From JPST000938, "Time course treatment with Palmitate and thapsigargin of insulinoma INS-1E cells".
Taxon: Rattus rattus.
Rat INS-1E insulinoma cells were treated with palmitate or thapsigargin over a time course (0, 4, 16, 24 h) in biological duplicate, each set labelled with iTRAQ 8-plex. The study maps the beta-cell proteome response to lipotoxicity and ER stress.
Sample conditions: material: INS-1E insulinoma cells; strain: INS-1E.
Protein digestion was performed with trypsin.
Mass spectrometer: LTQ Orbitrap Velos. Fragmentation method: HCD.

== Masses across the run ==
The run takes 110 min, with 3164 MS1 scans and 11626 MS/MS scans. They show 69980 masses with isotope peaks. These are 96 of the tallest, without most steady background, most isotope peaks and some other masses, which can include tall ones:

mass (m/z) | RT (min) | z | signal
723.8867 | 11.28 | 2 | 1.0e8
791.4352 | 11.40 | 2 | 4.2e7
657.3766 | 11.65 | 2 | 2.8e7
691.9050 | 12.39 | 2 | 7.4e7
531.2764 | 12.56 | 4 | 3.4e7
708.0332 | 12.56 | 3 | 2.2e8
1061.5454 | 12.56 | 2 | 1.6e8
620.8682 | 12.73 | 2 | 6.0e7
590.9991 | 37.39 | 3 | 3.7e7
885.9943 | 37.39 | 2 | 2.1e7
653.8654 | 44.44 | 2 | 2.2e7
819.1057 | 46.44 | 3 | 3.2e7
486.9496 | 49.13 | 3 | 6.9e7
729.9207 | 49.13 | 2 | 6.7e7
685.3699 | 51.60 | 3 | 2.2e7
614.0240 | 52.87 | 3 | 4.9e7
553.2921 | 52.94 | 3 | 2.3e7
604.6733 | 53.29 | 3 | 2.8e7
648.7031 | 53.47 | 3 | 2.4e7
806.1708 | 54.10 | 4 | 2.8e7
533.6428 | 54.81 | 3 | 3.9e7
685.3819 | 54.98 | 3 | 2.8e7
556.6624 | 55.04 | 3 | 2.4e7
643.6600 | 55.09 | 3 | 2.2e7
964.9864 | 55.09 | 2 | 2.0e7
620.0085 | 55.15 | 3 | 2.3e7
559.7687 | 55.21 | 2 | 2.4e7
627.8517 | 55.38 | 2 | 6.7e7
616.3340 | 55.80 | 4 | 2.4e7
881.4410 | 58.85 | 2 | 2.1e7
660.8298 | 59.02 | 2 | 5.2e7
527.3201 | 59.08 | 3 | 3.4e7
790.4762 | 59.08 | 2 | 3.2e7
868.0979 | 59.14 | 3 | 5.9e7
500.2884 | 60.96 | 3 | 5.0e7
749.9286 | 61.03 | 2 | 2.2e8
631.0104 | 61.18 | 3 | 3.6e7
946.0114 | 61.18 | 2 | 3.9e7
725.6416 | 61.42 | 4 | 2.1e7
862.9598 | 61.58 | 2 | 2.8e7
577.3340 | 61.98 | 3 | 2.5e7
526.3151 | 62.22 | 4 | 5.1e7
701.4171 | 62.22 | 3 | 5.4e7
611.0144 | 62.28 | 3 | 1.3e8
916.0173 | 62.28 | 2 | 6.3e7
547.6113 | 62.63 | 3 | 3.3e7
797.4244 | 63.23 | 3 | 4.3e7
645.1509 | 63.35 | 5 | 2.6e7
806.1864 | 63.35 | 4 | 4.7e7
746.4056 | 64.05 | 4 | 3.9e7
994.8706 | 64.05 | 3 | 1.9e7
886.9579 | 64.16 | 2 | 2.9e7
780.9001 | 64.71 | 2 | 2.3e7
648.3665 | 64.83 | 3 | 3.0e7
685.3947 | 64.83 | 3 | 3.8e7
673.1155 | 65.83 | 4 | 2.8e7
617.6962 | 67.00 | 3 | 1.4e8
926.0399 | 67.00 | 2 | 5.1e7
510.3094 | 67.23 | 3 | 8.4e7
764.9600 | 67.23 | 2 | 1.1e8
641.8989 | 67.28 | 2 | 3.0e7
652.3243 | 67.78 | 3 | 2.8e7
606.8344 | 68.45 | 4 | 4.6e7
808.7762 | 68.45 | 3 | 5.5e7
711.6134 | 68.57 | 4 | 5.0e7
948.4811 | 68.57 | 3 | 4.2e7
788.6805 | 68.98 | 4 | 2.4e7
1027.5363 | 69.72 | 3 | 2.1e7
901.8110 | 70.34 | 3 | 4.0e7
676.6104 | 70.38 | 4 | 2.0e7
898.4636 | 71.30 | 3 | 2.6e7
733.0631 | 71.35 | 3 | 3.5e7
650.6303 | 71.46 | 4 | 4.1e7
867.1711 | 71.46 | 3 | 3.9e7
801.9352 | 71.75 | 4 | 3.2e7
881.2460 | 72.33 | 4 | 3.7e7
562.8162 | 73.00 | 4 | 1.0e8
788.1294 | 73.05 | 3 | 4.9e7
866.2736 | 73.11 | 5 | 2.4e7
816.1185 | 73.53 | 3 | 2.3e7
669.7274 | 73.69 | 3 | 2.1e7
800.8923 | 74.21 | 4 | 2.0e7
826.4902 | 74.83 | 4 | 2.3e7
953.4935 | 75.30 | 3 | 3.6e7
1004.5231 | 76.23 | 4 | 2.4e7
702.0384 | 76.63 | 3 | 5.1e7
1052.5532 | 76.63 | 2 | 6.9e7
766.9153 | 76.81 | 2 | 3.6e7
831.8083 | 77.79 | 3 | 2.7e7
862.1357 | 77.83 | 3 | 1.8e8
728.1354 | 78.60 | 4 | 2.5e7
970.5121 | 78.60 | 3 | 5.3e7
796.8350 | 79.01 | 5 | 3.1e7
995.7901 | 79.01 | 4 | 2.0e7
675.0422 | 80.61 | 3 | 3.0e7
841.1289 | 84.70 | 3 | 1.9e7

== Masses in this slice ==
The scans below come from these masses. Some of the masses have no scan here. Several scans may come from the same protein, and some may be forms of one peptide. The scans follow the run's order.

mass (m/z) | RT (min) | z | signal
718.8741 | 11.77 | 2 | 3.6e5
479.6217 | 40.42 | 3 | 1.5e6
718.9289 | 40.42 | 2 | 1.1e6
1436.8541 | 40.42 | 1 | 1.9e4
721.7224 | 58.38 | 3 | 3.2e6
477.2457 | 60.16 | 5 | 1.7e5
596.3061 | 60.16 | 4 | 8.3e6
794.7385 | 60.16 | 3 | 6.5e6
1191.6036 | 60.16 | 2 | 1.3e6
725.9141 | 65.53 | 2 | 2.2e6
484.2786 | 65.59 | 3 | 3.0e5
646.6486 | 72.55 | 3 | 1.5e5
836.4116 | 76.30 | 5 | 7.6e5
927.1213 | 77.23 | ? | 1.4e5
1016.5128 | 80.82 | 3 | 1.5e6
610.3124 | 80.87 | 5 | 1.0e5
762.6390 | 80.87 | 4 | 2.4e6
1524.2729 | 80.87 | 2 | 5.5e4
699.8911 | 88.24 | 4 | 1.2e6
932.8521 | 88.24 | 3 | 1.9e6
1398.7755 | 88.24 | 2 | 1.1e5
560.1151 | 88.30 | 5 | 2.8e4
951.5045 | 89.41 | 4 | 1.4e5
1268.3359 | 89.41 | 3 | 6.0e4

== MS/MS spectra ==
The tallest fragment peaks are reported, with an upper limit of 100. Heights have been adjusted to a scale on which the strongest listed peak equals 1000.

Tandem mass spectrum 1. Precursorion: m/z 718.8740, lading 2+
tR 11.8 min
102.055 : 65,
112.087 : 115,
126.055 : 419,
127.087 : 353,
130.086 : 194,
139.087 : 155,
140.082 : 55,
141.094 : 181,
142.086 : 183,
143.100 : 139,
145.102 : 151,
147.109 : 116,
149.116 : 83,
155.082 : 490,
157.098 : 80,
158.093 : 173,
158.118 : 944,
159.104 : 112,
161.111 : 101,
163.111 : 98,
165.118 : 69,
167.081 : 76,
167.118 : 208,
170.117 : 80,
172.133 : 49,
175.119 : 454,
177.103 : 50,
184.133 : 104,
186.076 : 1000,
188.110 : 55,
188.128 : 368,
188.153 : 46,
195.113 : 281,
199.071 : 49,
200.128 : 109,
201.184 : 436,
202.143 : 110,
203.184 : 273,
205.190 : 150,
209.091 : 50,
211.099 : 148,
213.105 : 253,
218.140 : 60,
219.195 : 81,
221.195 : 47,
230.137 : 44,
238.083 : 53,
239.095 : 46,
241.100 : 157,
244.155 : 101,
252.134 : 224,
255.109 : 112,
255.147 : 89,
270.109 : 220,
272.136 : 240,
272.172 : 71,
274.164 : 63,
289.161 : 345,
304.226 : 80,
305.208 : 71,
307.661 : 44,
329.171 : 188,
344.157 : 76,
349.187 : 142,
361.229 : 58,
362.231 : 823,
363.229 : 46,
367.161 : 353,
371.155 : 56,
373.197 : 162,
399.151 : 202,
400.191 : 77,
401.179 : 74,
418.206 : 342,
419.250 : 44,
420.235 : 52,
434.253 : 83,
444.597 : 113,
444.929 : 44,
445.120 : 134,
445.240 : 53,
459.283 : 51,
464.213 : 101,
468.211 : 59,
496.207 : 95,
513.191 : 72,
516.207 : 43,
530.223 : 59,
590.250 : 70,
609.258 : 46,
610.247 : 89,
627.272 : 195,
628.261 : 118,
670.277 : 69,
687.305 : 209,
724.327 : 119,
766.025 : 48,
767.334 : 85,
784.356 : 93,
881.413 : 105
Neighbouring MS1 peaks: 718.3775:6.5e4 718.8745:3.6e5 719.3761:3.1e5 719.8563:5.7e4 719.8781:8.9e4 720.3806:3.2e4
Match: [iTRAQ8plex]-GPPPPPGDENR (secure)
Explained peaks: 362.231 b1 | 175.119 y1 | 367.161 internal PPGD | 289.161 y2 | 418.206 y3 | 272.136 y2-NH3 | 252.134 internal PPG | 270.109 internal PGD | 687.305 y6 | 399.151 internal PGDE | 158.093 y1-NH3 | 349.187 internal PPPG | 112.087 immonium R-NH3 | 881.413 y8 | 464.213 internal PPPGD | 496.207 internal PPGDE | 784.356 y7 | 610.247 internal PPGDEN | 767.334 y7-NH3 | 400.191 y3-H2O | 344.157 y6²⁺ | 401.179 y3-NH3 | 513.191 internal PGDEN | 305.208 intact tag | 590.250 y5 | 670.277 y6-NH3 | 102.055 immonium E | 459.283 b2 | 363.229 b1 iso1 | 516.207 y4-NH3

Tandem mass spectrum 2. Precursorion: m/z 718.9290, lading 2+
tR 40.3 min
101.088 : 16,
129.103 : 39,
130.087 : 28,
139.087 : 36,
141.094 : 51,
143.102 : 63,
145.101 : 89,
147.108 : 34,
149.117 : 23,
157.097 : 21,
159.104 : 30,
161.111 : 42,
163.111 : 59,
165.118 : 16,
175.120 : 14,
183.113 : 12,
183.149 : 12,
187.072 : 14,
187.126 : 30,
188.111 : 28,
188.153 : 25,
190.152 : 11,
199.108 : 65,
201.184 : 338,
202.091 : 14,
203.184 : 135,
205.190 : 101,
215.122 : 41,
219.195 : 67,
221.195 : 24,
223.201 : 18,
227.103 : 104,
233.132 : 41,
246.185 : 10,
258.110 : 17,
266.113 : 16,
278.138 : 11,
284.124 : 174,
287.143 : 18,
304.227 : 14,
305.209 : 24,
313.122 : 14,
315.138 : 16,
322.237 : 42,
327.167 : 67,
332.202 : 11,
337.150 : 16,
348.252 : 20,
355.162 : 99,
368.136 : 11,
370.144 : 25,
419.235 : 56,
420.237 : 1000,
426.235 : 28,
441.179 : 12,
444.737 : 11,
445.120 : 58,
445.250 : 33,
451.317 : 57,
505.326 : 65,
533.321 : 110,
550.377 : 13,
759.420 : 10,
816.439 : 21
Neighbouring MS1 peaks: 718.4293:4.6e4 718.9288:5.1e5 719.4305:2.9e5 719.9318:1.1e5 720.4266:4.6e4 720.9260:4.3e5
Match: [iTRAQ8plex]-DLPEGAVK[iTRAQ8plex] (secure)
Explained peaks: 420.237 b1 | 284.124 internal PEG | 533.321 b2 | 355.162 internal PEGA | 505.326 a2 | 451.317 y1 | 305.209 intact tag | 816.439 b5 | 258.110 internal EGA | 266.113 internal PEG-H2O | 550.377 y2 | 759.420 b4

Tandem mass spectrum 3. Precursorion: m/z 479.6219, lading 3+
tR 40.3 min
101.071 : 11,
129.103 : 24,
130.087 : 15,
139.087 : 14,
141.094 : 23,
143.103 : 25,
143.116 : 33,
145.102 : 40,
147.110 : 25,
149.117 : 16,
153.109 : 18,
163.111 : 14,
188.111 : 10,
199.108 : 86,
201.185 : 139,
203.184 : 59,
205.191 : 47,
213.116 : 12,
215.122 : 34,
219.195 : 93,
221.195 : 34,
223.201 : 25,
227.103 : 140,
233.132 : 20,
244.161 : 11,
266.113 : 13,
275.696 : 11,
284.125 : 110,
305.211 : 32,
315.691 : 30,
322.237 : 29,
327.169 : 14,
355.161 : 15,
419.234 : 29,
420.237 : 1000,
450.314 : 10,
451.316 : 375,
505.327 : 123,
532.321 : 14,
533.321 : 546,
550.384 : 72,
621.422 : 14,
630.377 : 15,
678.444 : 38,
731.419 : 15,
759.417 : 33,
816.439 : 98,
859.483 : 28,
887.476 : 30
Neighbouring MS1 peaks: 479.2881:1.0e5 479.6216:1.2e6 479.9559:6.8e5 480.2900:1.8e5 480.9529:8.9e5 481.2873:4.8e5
Same neutral mass as scan 2, at another charge and at about the same time. The peaks in common include that scan's b1, b2, b4, b5, y1 and y2.
Match: [iTRAQ8plex]-DLPEGAVK[iTRAQ8plex] (secure)
Explained peaks: 420.237 b1 | 533.321 b2 | 451.316 y1 | 227.103 internal PE | 505.327 a2 | 284.125 internal PEG | 816.439 b5 | 199.108 internal PE-CO | 550.384 y2 | 678.444 y4 | 759.417 b4 | 305.211 intact tag | 887.476 b6 | 859.483 a6 | 630.377 b3 | 355.161 internal PEGA | 731.419 a4 | 621.422 y3 | 266.113 internal PEG-H2O | 275.696 y2²⁺

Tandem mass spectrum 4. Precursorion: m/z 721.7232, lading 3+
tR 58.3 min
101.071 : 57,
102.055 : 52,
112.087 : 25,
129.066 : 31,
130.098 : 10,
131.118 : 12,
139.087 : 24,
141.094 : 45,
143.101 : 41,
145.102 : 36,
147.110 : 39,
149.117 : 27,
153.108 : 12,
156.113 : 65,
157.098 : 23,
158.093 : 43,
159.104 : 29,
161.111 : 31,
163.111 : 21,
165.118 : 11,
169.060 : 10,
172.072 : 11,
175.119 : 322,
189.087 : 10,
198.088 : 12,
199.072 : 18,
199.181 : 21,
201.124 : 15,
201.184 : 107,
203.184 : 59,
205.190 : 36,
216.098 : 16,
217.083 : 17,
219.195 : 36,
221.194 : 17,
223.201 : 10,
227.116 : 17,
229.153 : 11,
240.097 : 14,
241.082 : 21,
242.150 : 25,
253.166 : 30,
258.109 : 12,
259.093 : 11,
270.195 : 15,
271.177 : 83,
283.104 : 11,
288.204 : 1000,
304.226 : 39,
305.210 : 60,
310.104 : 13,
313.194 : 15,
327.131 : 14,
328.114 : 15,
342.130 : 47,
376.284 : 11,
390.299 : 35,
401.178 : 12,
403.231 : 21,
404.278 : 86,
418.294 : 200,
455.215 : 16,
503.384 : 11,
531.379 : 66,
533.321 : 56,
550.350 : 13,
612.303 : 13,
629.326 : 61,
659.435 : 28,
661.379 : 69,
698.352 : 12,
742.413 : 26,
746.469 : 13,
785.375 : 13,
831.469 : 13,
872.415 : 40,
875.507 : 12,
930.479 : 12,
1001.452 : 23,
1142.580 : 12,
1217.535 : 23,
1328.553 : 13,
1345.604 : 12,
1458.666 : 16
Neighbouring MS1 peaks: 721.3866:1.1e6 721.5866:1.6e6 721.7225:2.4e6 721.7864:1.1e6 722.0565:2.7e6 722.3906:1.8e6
Match: [iTRAQ8plex]-LLQSEESSSRLPEDIR (secure)
Explained peaks: 288.204 y2 | 175.119 y1 | 418.294 b1 | 271.177 y2-NH3 | 531.379 b2 | 629.326 y5 | 305.210 intact tag | 101.071 immonium Q | 102.055 immonium E | 342.130 internal PED | 158.093 y1-NH3 | 390.299 a1 | 659.435 b3 | 742.413 y6 | 242.150 internal LQ | 112.087 immonium R-NH3 | 403.231 y3 | 241.082 internal EE-H2O | 199.072 internal SE-H2O | 217.083 internal SE | 216.098 internal QS | 455.215 internal LPED | 270.195 y2-H2O | 612.303 y5-NH3 | 746.469 b4 | 875.507 b5 | 198.088 internal QS-H2O | 1142.580 y10-NH3 | 259.093 internal EE | 503.384 a2 | 189.087 internal SE-CO

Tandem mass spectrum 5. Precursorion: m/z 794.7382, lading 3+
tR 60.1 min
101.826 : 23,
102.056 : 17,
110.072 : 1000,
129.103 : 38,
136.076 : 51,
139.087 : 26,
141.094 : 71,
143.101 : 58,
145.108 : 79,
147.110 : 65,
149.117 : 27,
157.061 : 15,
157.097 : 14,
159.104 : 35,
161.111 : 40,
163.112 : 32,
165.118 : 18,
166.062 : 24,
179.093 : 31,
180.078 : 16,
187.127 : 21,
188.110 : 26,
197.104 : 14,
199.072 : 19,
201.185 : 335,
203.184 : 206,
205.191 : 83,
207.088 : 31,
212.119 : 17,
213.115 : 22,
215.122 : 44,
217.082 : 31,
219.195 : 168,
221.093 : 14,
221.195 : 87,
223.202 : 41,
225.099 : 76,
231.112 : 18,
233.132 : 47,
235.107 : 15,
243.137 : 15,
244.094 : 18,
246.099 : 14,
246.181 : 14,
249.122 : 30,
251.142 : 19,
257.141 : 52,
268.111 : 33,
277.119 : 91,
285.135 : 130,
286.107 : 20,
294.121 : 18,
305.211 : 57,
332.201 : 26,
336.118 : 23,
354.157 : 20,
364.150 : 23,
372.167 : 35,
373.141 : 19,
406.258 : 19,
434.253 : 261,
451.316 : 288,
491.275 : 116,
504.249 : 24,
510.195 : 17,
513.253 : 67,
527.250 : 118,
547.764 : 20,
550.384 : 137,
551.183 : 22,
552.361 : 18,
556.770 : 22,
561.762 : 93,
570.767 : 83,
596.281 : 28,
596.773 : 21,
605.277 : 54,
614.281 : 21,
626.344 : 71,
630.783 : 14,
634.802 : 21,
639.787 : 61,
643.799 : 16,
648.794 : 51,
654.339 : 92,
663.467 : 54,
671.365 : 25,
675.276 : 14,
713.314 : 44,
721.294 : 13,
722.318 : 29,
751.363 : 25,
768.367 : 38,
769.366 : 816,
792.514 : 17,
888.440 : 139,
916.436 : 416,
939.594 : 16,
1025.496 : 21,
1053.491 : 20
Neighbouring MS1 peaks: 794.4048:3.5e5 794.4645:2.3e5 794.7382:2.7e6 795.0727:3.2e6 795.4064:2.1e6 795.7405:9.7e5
Match: [iTRAQ8plex]-EGYDFHSSSEFEIVK[iTRAQ8plex] (secure)
Explained peaks: 110.072 immonium H | 769.366 b4 | 916.436 b5 | 451.316 y1 | 434.253 b1 | 888.440 a5 | 550.384 y2 | 285.135 internal FH | 527.250 b6²⁺ | 491.275 b2 | 561.762 b7-H2O²⁺ | 654.339 b3 | 277.119 internal EF | 570.767 b7²⁺ | 225.099 internal HS | 626.344 a3 | 305.211 intact tag | 605.277 b8-H2O²⁺ | 663.467 y3 | 257.141 internal FH-CO | 648.794 b9-H2O²⁺ | 136.076 immonium Y | 713.314 b10-H2O²⁺ | 372.167 internal FHS | 217.082 internal SE | 207.088 internal HS-H2O | 249.122 internal EF-CO | 722.318 b10²⁺ | 751.363 b4-H2O | 336.118 internal GYD | 364.150 internal SEF | 614.281 b8²⁺ | 1025.496 a6 | 1053.491 b6 | 354.157 internal FHS-H2O | 199.072 internal SE-H2O | 406.258 a1 | 792.514 y4 | 102.056 immonium E | 243.137 internal EI | 221.093 internal GY | 197.104 internal HS-CO

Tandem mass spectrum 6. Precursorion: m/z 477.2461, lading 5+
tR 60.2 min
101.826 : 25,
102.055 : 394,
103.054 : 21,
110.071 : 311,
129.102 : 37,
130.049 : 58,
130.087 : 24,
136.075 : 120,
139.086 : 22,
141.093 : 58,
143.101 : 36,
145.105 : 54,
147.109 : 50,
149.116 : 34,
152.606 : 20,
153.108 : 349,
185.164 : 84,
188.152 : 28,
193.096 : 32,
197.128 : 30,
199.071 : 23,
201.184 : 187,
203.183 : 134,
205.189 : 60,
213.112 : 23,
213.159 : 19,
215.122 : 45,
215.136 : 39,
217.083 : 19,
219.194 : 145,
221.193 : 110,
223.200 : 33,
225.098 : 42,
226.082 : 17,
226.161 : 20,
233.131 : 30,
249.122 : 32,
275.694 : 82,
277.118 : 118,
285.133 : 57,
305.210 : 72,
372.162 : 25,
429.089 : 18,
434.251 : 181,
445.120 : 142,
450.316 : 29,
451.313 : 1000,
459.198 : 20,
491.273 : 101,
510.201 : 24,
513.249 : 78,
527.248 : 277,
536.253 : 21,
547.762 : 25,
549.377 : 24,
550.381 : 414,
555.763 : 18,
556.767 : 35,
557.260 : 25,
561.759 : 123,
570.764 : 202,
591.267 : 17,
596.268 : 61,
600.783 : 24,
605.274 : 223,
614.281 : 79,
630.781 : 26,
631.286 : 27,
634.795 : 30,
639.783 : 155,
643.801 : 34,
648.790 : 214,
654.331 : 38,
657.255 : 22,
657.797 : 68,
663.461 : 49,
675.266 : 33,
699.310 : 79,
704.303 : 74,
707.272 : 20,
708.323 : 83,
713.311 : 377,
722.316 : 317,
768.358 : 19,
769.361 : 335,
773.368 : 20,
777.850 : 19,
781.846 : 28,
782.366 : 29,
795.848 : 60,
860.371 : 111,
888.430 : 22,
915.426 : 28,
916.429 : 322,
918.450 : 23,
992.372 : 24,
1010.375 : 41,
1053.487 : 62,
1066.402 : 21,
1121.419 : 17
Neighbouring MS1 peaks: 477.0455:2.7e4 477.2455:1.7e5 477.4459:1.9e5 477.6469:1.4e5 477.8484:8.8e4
The same neutral mass as scan 5, in a different charge state and at about the same time. Shared peaks include scan 5's b6, b6²⁺, b7²⁺, b8²⁺, b10²⁺, y1, y2 and y3.
Match: [iTRAQ8plex]-EGYDFHSSSEFEIVK[iTRAQ8plex] (secure)
Explained peaks: 451.313 y1 | 550.381 y2 | 102.055 immonium E | 713.311 b10-H2O²⁺ | 769.361 b4 | 916.429 b5 | 722.316 b10²⁺ | 110.071 immonium H | 527.248 b6²⁺ | 605.274 b8-H2O²⁺ | 648.790 b9-H2O²⁺ | 570.764 b7²⁺ | 434.251 b1 | 561.759 b7-H2O²⁺ | 136.075 immonium Y | 277.118 internal EF | 860.371 b12²⁺ | 491.273 b2 | 185.164 internal IV-CO | 275.694 y2²⁺ | 614.281 b8²⁺ | 305.210 intact tag | 657.797 b9²⁺ | 1053.487 b6 | 795.848 b11²⁺ | 285.133 internal FH | 663.461 y3 | 225.098 internal HS | 654.331 b3 | 249.122 internal EF-CO | 372.162 internal FHS | 199.071 internal SE-H2O | 888.430 a5 | 459.198 internal FHSS | 226.161 y1²⁺ | 217.083 internal SE | 213.159 internal IV

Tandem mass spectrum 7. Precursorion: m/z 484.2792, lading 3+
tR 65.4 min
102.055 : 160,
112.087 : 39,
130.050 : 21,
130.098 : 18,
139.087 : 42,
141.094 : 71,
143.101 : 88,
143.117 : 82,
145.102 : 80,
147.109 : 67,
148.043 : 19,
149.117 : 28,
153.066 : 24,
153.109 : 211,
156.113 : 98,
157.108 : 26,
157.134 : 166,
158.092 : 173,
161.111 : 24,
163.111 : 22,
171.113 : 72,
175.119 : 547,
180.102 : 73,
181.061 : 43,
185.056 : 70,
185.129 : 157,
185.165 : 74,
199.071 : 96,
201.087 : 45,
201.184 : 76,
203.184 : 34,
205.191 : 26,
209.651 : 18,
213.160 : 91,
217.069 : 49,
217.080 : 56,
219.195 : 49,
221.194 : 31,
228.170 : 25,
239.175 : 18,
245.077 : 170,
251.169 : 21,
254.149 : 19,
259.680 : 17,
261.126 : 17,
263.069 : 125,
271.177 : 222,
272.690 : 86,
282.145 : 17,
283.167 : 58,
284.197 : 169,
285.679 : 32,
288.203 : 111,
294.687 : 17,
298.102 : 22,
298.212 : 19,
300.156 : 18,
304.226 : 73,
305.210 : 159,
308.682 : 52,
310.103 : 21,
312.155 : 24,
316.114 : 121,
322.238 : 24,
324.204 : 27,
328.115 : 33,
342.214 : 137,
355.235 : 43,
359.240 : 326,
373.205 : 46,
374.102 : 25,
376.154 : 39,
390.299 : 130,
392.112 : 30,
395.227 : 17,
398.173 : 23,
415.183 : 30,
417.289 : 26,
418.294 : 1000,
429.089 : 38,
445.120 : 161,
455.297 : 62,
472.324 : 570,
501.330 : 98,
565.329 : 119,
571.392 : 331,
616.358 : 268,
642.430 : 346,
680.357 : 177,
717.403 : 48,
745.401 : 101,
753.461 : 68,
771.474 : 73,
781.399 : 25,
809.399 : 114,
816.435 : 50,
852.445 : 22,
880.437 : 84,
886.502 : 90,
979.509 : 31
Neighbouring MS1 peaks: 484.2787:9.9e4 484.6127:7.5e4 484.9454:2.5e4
Match: [iTRAQ8plex]-LM[Oxidation]DEAVLALR (secure)
Explained peaks: 418.294 b1 | 472.324 y4 | 175.119 y1 | 642.430 y6 | 571.392 y5 | 359.240 y3 | 616.358 b3-CH4SO | 271.177 y2-NH3 | 680.357 b3 | 158.092 y1-NH3 | 245.077 internal DE | 284.197 internal AVL | 157.134 internal LA-CO | 102.055 immonium E | 305.210 intact tag | 185.129 internal LA | 342.214 y3-NH3 | 390.299 a1 | 263.069 internal M[Oxidation]D | 316.114 internal DEA | 565.329 b2 | 809.399 b4 | 288.203 y2 | 745.401 b4-CH4SO | 501.330 b2-CH4SO | 213.160 internal VL | 886.502 y8 | 880.437 b5 | 143.117 internal AV-CO | 185.165 internal VL-CO | 771.474 y7 | 171.113 internal AV | 753.461 y7-H2O | 455.297 y4-NH3 | 217.080 internal DE-CO | 816.435 b5-CH4SO | 201.087 internal EA | 355.235 internal AVLA | 112.087 immonium R-NH3 | 979.509 b6 | 392.112 internal M[Oxidation]DE | 415.183 internal DEAV | 157.108 y1-H2O | 781.399 a4 | 374.102 internal M[Oxidation]DE-H2O | 852.445 a5 | 298.102 internal DEA-H2O | 298.212 internal LAL | 300.156 internal EAV | 282.145 internal EAV-H2O

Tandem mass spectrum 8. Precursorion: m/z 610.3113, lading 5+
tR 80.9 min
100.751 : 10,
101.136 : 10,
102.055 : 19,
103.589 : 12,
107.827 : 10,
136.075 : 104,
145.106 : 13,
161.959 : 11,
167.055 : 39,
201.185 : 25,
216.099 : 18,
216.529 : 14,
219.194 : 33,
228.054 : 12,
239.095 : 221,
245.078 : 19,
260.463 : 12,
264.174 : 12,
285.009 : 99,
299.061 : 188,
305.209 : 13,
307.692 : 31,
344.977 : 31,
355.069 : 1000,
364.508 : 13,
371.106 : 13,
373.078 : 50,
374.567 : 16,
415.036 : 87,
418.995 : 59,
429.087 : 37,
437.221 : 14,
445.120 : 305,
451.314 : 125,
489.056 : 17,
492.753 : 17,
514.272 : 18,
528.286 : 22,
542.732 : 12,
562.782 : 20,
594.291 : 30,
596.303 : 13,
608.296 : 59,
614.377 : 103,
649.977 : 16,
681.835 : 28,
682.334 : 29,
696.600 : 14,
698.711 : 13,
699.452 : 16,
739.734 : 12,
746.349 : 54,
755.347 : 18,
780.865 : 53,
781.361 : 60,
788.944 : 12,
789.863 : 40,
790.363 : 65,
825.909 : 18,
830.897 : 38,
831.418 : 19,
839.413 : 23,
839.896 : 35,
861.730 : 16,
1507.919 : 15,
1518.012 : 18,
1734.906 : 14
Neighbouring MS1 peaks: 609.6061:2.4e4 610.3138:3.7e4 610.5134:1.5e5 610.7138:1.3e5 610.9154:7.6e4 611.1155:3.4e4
Match: [iTRAQ8plex]-FDRFNAC[Carbamidomethyl]FESVATNIDEIYK[iTRAQ8plex] (probable)
Explained peaks: 451.314 y1 | 136.075 immonium Y | 614.377 y2 | 790.363 b10²⁺ iso1 | 781.361 b10-NH3²⁺ | 608.296 b7²⁺ | 746.349 b9²⁺ | 780.865 b10-H2O²⁺ | 789.863 b10²⁺ | 830.897 b11-NH3²⁺ | 307.692 y2²⁺ | 682.334 b8²⁺ iso1 | 681.835 b8²⁺ | 839.413 b11²⁺ | 528.286 b6²⁺ | 102.055 immonium E | 492.753 b5²⁺ | 305.209 intact tag

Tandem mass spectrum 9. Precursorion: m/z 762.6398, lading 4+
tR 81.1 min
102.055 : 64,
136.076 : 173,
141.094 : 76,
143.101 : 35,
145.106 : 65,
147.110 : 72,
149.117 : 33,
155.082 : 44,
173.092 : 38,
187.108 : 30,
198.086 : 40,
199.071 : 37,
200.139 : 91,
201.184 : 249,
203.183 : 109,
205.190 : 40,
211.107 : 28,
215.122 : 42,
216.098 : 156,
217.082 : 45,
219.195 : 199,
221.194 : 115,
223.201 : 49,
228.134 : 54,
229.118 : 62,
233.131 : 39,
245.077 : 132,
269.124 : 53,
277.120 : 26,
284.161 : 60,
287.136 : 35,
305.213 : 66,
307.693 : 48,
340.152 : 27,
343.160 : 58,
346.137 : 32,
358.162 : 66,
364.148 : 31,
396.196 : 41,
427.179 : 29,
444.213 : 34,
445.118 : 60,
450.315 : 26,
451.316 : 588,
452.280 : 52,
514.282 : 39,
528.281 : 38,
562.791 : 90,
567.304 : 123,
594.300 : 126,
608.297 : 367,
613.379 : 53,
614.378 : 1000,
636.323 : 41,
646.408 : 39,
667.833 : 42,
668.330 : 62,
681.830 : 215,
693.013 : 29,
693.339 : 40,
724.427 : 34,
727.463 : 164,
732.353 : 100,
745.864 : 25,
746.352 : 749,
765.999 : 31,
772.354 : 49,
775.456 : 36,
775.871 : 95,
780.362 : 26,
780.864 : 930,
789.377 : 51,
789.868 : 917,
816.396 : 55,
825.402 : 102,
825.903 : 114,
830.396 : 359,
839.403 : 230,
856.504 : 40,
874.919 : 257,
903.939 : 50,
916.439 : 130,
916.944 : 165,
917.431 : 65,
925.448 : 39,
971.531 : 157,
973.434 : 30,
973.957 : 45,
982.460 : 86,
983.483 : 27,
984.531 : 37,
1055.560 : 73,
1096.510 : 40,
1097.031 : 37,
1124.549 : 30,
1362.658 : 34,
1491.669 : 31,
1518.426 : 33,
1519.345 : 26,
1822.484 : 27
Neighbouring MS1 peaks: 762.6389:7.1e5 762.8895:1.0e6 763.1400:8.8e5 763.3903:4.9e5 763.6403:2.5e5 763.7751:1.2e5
The same neutral mass as scan 8, at another charge and at about the same time. Recurring here: scan 8's b7²⁺, b8²⁺, b9²⁺, b10²⁺, b11²⁺, y1, y2 and y2²⁺.
Match: [iTRAQ8plex]-FDRFNAC[Carbamidomethyl]FESVATNIDEIYK[iTRAQ8plex] (secure)
Explained peaks: 614.378 y2 | 780.864 b10-H2O²⁺ | 789.868 b10²⁺ | 746.352 b9²⁺ | 451.316 y1 | 608.297 b7²⁺ | 830.396 b11-H2O²⁺ | 874.919 b12²⁺ | 839.403 b11²⁺ | 681.830 b8²⁺ | 136.076 immonium Y | 916.944 b13-H2O²⁺ iso1 | 727.463 y3 | 971.531 y5 | 216.098 internal TN | 245.077 internal DE | 916.439 b13-H2O²⁺ | 567.304 b2 | 200.139 internal NI-CO | 982.460 b14²⁺ | 1055.560 b6 | 305.213 intact tag | 358.162 internal IDE | 917.431 b13-H2O²⁺ iso2 | 102.055 immonium E | 229.118 internal ID | 343.160 internal NID | 228.134 internal NI | 269.124 internal ATN-H2O | 452.280 b1 | 307.693 y2²⁺ | 217.082 internal ES | 973.957 b14-NH3²⁺ | 155.082 internal AT-H2O | 198.086 internal TN-H2O | 856.504 y4 | 1096.510 b16²⁺ | 925.448 b13²⁺ | 173.092 internal AT | 528.281 b6²⁺ | 984.531 b5 | 199.071 internal ES-H2O | 287.136 internal ATN | 444.213 internal TNID | 1362.658 b8 | 346.137 internal FES-H2O | 364.148 internal FES | 187.108 internal SV | 340.152 internal IDE-H2O | 277.120 internal FE

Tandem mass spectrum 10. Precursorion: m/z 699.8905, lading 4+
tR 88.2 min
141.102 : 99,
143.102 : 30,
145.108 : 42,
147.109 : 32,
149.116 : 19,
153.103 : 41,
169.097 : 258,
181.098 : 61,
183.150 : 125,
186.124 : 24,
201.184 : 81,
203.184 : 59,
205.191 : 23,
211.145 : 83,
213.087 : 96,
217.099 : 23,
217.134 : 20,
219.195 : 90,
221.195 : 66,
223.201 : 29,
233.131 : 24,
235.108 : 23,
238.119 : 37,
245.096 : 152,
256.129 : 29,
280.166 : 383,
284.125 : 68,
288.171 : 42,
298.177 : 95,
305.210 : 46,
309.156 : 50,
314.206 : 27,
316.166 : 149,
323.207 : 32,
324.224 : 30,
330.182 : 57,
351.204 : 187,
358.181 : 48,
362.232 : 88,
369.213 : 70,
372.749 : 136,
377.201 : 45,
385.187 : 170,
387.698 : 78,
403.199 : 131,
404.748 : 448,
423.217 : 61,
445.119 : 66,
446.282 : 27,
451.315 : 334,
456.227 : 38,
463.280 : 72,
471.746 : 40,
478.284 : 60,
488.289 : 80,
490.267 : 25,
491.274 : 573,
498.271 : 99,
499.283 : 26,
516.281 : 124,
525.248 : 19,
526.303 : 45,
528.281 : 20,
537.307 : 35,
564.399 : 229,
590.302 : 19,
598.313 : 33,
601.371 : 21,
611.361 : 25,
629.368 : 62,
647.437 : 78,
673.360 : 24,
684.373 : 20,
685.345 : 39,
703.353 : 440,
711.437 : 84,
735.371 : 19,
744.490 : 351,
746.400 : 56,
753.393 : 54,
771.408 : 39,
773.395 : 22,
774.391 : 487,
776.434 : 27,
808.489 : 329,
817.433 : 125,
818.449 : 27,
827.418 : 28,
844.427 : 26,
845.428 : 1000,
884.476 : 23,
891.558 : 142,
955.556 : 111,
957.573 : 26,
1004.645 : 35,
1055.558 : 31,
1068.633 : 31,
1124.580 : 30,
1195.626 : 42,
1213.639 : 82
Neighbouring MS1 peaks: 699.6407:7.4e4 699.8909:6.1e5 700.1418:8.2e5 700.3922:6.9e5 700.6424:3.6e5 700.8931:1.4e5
Match: [iTRAQ8plex]-GEPDAAPLSAPAFSLIFPM[Oxidation]LK[iTRAQ8plex] (secure)
Explained peaks: 845.428 b6 | 491.274 b2 | 774.391 b5 | 404.748 y4²⁺ | 703.353 b4 | 280.166 internal PLS-H2O | 744.490 y4-CH4SO | 451.315 y1 | 808.489 y4 | 169.097 internal AP | 564.399 y2 | 245.096 internal PM[Oxidation] | 316.166 internal PAF | 891.558 y5-CH4SO | 372.749 y4-CH4SO²⁺ | 403.199 internal PAFS | 183.150 internal PL-CO | 817.433 a6 | 516.281 internal PAFSL | 955.556 y5 | 141.102 internal AP-CO | 213.087 internal PD | 298.177 internal PLS | 362.232 b1 | 711.437 y3 | 211.145 internal PL | 1213.639 b10 | 647.437 y3-CH4SO | 463.280 a2 | 369.213 internal APLS | 284.125 internal PDA | 629.368 internal PAFSLI | 478.284 y5²⁺ | 746.400 a5 | 358.181 internal PM[Oxidation]L | 305.210 intact tag | 526.303 y6-NH3²⁺ | 1195.626 b10-H2O | 685.345 b4-H2O | 238.119 internal SAP-H2O | 537.307 internal PLSAPA | 1004.645 y6-CH4SO | 1055.558 b8 | 1068.633 y6 | 1124.580 b9-H2O | 256.129 internal SAP | 827.418 b6-H2O | 314.206 internal SLI | 818.449 a6 iso1 | 446.282 y5-CH4SO²⁺ | 217.099 internal PM[Oxidation]-CO | 235.108 internal FS

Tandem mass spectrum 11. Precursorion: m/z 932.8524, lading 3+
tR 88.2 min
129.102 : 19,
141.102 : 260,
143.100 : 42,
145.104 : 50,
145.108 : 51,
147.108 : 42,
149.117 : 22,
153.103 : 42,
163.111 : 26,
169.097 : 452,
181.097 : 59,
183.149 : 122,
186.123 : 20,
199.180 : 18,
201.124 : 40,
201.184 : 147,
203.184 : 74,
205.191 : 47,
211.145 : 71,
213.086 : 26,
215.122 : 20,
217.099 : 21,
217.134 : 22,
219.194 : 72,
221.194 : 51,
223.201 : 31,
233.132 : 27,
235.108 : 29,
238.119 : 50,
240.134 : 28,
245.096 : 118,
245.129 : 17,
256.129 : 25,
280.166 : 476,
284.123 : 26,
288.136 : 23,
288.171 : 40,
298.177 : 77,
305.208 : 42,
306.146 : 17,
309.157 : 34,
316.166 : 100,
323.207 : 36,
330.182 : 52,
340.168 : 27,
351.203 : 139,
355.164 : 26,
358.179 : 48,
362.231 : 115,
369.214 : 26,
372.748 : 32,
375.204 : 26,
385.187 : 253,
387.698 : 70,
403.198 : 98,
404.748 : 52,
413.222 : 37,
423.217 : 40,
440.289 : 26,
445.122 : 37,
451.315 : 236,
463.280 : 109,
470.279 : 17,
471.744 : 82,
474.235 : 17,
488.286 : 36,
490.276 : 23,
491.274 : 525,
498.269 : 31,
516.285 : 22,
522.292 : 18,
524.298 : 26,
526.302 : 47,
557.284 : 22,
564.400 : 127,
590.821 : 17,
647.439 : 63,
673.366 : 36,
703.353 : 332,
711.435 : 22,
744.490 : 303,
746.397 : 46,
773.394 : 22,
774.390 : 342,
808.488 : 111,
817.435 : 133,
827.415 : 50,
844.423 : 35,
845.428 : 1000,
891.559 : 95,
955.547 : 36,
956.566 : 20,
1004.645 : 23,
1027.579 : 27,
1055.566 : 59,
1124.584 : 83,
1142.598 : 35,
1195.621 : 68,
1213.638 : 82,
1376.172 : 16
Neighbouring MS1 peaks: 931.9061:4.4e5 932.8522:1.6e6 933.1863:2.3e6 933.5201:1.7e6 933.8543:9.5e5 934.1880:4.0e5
The same neutral mass as scan 10, at another charge and at about the same time. Shared peaks include that scan's b8, b10, y1, y2, y3, y4, y4²⁺ and y5.
Match: [iTRAQ8plex]-GEPDAAPLSAPAFSLIFPM[Oxidation]LK[iTRAQ8plex] (secure)
Explained peaks: 845.428 b6 | 491.274 b2 | 280.166 internal PLS-H2O | 169.097 internal AP | 774.390 b5 | 703.353 b4 | 744.490 y4-CH4SO | 141.102 internal AP-CO | 451.315 y1 | 817.435 a6 | 564.400 y2 | 183.149 internal PL-CO | 245.096 internal PM[Oxidation] | 362.231 b1 | 808.488 y4 | 463.280 a2 | 316.166 internal PAF | 403.198 internal PAFS | 891.559 y5-CH4SO | 1124.584 b9-H2O | 1213.638 b10 | 298.177 internal PLS | 211.145 internal PL | 1195.621 b10-H2O | 647.439 y3-CH4SO | 1055.566 b8 | 404.748 y4²⁺ | 827.415 b6-H2O | 238.119 internal SAP-H2O | 358.179 internal PM[Oxidation]L | 526.302 y6-NH3²⁺ | 746.397 a5 | 305.208 intact tag | 201.124 internal LS | 955.547 y5 | 1142.598 b9 | 372.748 y4-CH4SO²⁺ | 235.108 internal FS | 240.134 internal AAP | 1027.579 a8 | 284.123 internal PDA | 213.086 internal PD | 369.214 internal APLS | 355.164 internal PDAA | 256.129 internal SAP | 288.136 internal AFS-H2O | 1004.645 y6-CH4SO | 711.435 y3 | 516.285 internal PAFSL | 217.134 internal FP-CO | 217.099 internal PM[Oxidation]-CO | 956.566 y5 iso1 | 306.146 internal AFS | 245.129 internal FP

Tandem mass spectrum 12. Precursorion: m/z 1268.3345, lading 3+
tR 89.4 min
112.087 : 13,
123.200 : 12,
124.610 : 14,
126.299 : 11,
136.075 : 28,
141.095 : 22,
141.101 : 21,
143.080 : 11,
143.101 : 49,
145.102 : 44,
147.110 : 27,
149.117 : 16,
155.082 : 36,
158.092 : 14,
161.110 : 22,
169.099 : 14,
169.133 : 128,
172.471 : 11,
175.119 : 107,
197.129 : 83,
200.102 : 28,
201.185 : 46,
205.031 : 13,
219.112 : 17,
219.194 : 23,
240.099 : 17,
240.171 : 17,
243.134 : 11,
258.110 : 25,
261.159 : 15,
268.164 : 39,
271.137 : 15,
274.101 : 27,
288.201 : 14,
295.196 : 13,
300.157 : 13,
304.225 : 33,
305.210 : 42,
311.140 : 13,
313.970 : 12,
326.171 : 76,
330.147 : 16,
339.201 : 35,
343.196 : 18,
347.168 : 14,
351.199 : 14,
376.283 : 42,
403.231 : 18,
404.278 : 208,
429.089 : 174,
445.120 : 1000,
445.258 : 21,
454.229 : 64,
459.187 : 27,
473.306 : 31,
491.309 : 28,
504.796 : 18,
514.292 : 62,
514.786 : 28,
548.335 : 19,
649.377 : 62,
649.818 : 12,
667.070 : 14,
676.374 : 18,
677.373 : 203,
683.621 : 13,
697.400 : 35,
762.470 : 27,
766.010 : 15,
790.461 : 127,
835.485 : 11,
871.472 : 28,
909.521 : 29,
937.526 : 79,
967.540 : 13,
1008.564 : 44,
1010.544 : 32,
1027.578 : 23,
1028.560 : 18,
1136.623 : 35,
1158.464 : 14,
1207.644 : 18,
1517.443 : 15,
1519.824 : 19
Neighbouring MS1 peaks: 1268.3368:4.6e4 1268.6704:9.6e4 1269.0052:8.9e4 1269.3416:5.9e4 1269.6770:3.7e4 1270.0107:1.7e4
Match: [iTRAQ8plex]-VSGELFAQAPVEQYPGIAVETVADSSRYFVIR (probable)
Explained peaks: 404.278 b1 | 677.373 b4 | 790.461 b5 | 175.119 y1 | 937.526 b6 | 326.171 internal PVE | 454.229 internal PVEQ | 514.292 y8²⁺ | 649.377 a4 | 1008.564 b7 | 305.210 intact tag | 376.283 a1 | 268.164 internal APV | 339.201 internal PGIA | 697.400 y5 | 1136.623 b8 | 1010.544 y8-NH3 | 473.306 b2-H2O | 909.521 a6 | 514.786 y8²⁺ iso1 | 491.309 b2 | 136.075 immonium Y | 762.470 a5 | 274.101 internal SGE | 1027.578 y8 | 548.335 b3 | 1207.644 b9 | 271.137 internal AQA | 288.201 y2 | 347.168 internal FAQ | 158.092 y1-NH3 | 300.157 internal GEL | 112.087 immonium R-NH3

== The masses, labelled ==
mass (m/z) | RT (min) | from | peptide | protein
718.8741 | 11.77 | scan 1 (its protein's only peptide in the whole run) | [iTRAQ8plex]-GPPPPPGDENR | Sf3b2 (rests on one peptide)
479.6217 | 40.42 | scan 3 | [iTRAQ8plex]-DLPEGAVK[iTRAQ8plex] | Gcn1
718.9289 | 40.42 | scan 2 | [iTRAQ8plex]-DLPEGAVK[iTRAQ8plex] | Gcn1
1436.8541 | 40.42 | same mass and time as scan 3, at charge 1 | [iTRAQ8plex]-DLPEGAVK[iTRAQ8plex] | Gcn1
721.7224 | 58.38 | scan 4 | [iTRAQ8plex]-LLQSEESSSRLPEDIR | Ckap4
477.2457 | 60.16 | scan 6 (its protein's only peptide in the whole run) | [iTRAQ8plex]-EGYDFHSSSEFEIVK[iTRAQ8plex] | Actr1a (rests on one peptide)
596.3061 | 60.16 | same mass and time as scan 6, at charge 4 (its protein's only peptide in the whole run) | [iTRAQ8plex]-EGYDFHSSSEFEIVK[iTRAQ8plex] | Actr1a (rests on one peptide)
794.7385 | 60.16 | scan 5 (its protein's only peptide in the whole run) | [iTRAQ8plex]-EGYDFHSSSEFEIVK[iTRAQ8plex] | Actr1a (rests on one peptide)
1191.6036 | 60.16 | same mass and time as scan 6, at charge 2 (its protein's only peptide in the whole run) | [iTRAQ8plex]-EGYDFHSSSEFEIVK[iTRAQ8plex] | Actr1a (rests on one peptide)
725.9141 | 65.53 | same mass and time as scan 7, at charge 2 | [iTRAQ8plex]-LM[Oxidation]DEAVLALR | Gcn1
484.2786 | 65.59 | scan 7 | [iTRAQ8plex]-LM[Oxidation]DEAVLALR | Gcn1
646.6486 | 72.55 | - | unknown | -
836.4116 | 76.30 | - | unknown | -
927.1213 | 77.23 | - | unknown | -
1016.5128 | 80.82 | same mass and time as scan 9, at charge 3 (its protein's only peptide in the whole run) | [iTRAQ8plex]-FDRFNAC[Carbamidomethyl]FESVATNIDEIYK[iTRAQ8plex] | Smc1a (rests on one peptide)
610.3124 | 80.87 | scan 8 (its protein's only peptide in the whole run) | [iTRAQ8plex]-FDRFNAC[Carbamidomethyl]FESVATNIDEIYK[iTRAQ8plex] | Smc1a (rests on one peptide)
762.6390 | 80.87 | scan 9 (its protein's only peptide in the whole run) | [iTRAQ8plex]-FDRFNAC[Carbamidomethyl]FESVATNIDEIYK[iTRAQ8plex] | Smc1a (rests on one peptide)
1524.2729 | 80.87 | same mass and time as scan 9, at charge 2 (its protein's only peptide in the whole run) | [iTRAQ8plex]-FDRFNAC[Carbamidomethyl]FESVATNIDEIYK[iTRAQ8plex] | Smc1a (rests on one peptide)
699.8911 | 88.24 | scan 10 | [iTRAQ8plex]-GEPDAAPLSAPAFSLIFPM[Oxidation]LK[iTRAQ8plex] | Gcn1
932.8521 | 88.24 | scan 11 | [iTRAQ8plex]-GEPDAAPLSAPAFSLIFPM[Oxidation]LK[iTRAQ8plex] | Gcn1
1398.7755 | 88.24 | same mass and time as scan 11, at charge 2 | [iTRAQ8plex]-GEPDAAPLSAPAFSLIFPM[Oxidation]LK[iTRAQ8plex] | Gcn1
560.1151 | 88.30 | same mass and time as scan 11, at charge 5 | [iTRAQ8plex]-GEPDAAPLSAPAFSLIFPM[Oxidation]LK[iTRAQ8plex] | Gcn1
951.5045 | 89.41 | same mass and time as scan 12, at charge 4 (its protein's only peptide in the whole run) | [iTRAQ8plex]-VSGELFAQAPVEQYPGIAVETVADSSRYFVIR | Necap1 (rests on one peptide)
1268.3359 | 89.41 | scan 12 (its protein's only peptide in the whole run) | [iTRAQ8plex]-VSGELFAQAPVEQYPGIAVETVADSSRYFVIR | Necap1 (rests on one peptide)

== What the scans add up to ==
- Scans 2, 3, 7, 10 and 11: 3 peptides of Stalled ribosome sensor GCN1 (Gcn1, F1LRI5, Rattus norvegicus). These scans cover residues 41-48, 314-323 and 966-986 of its 2671 residues.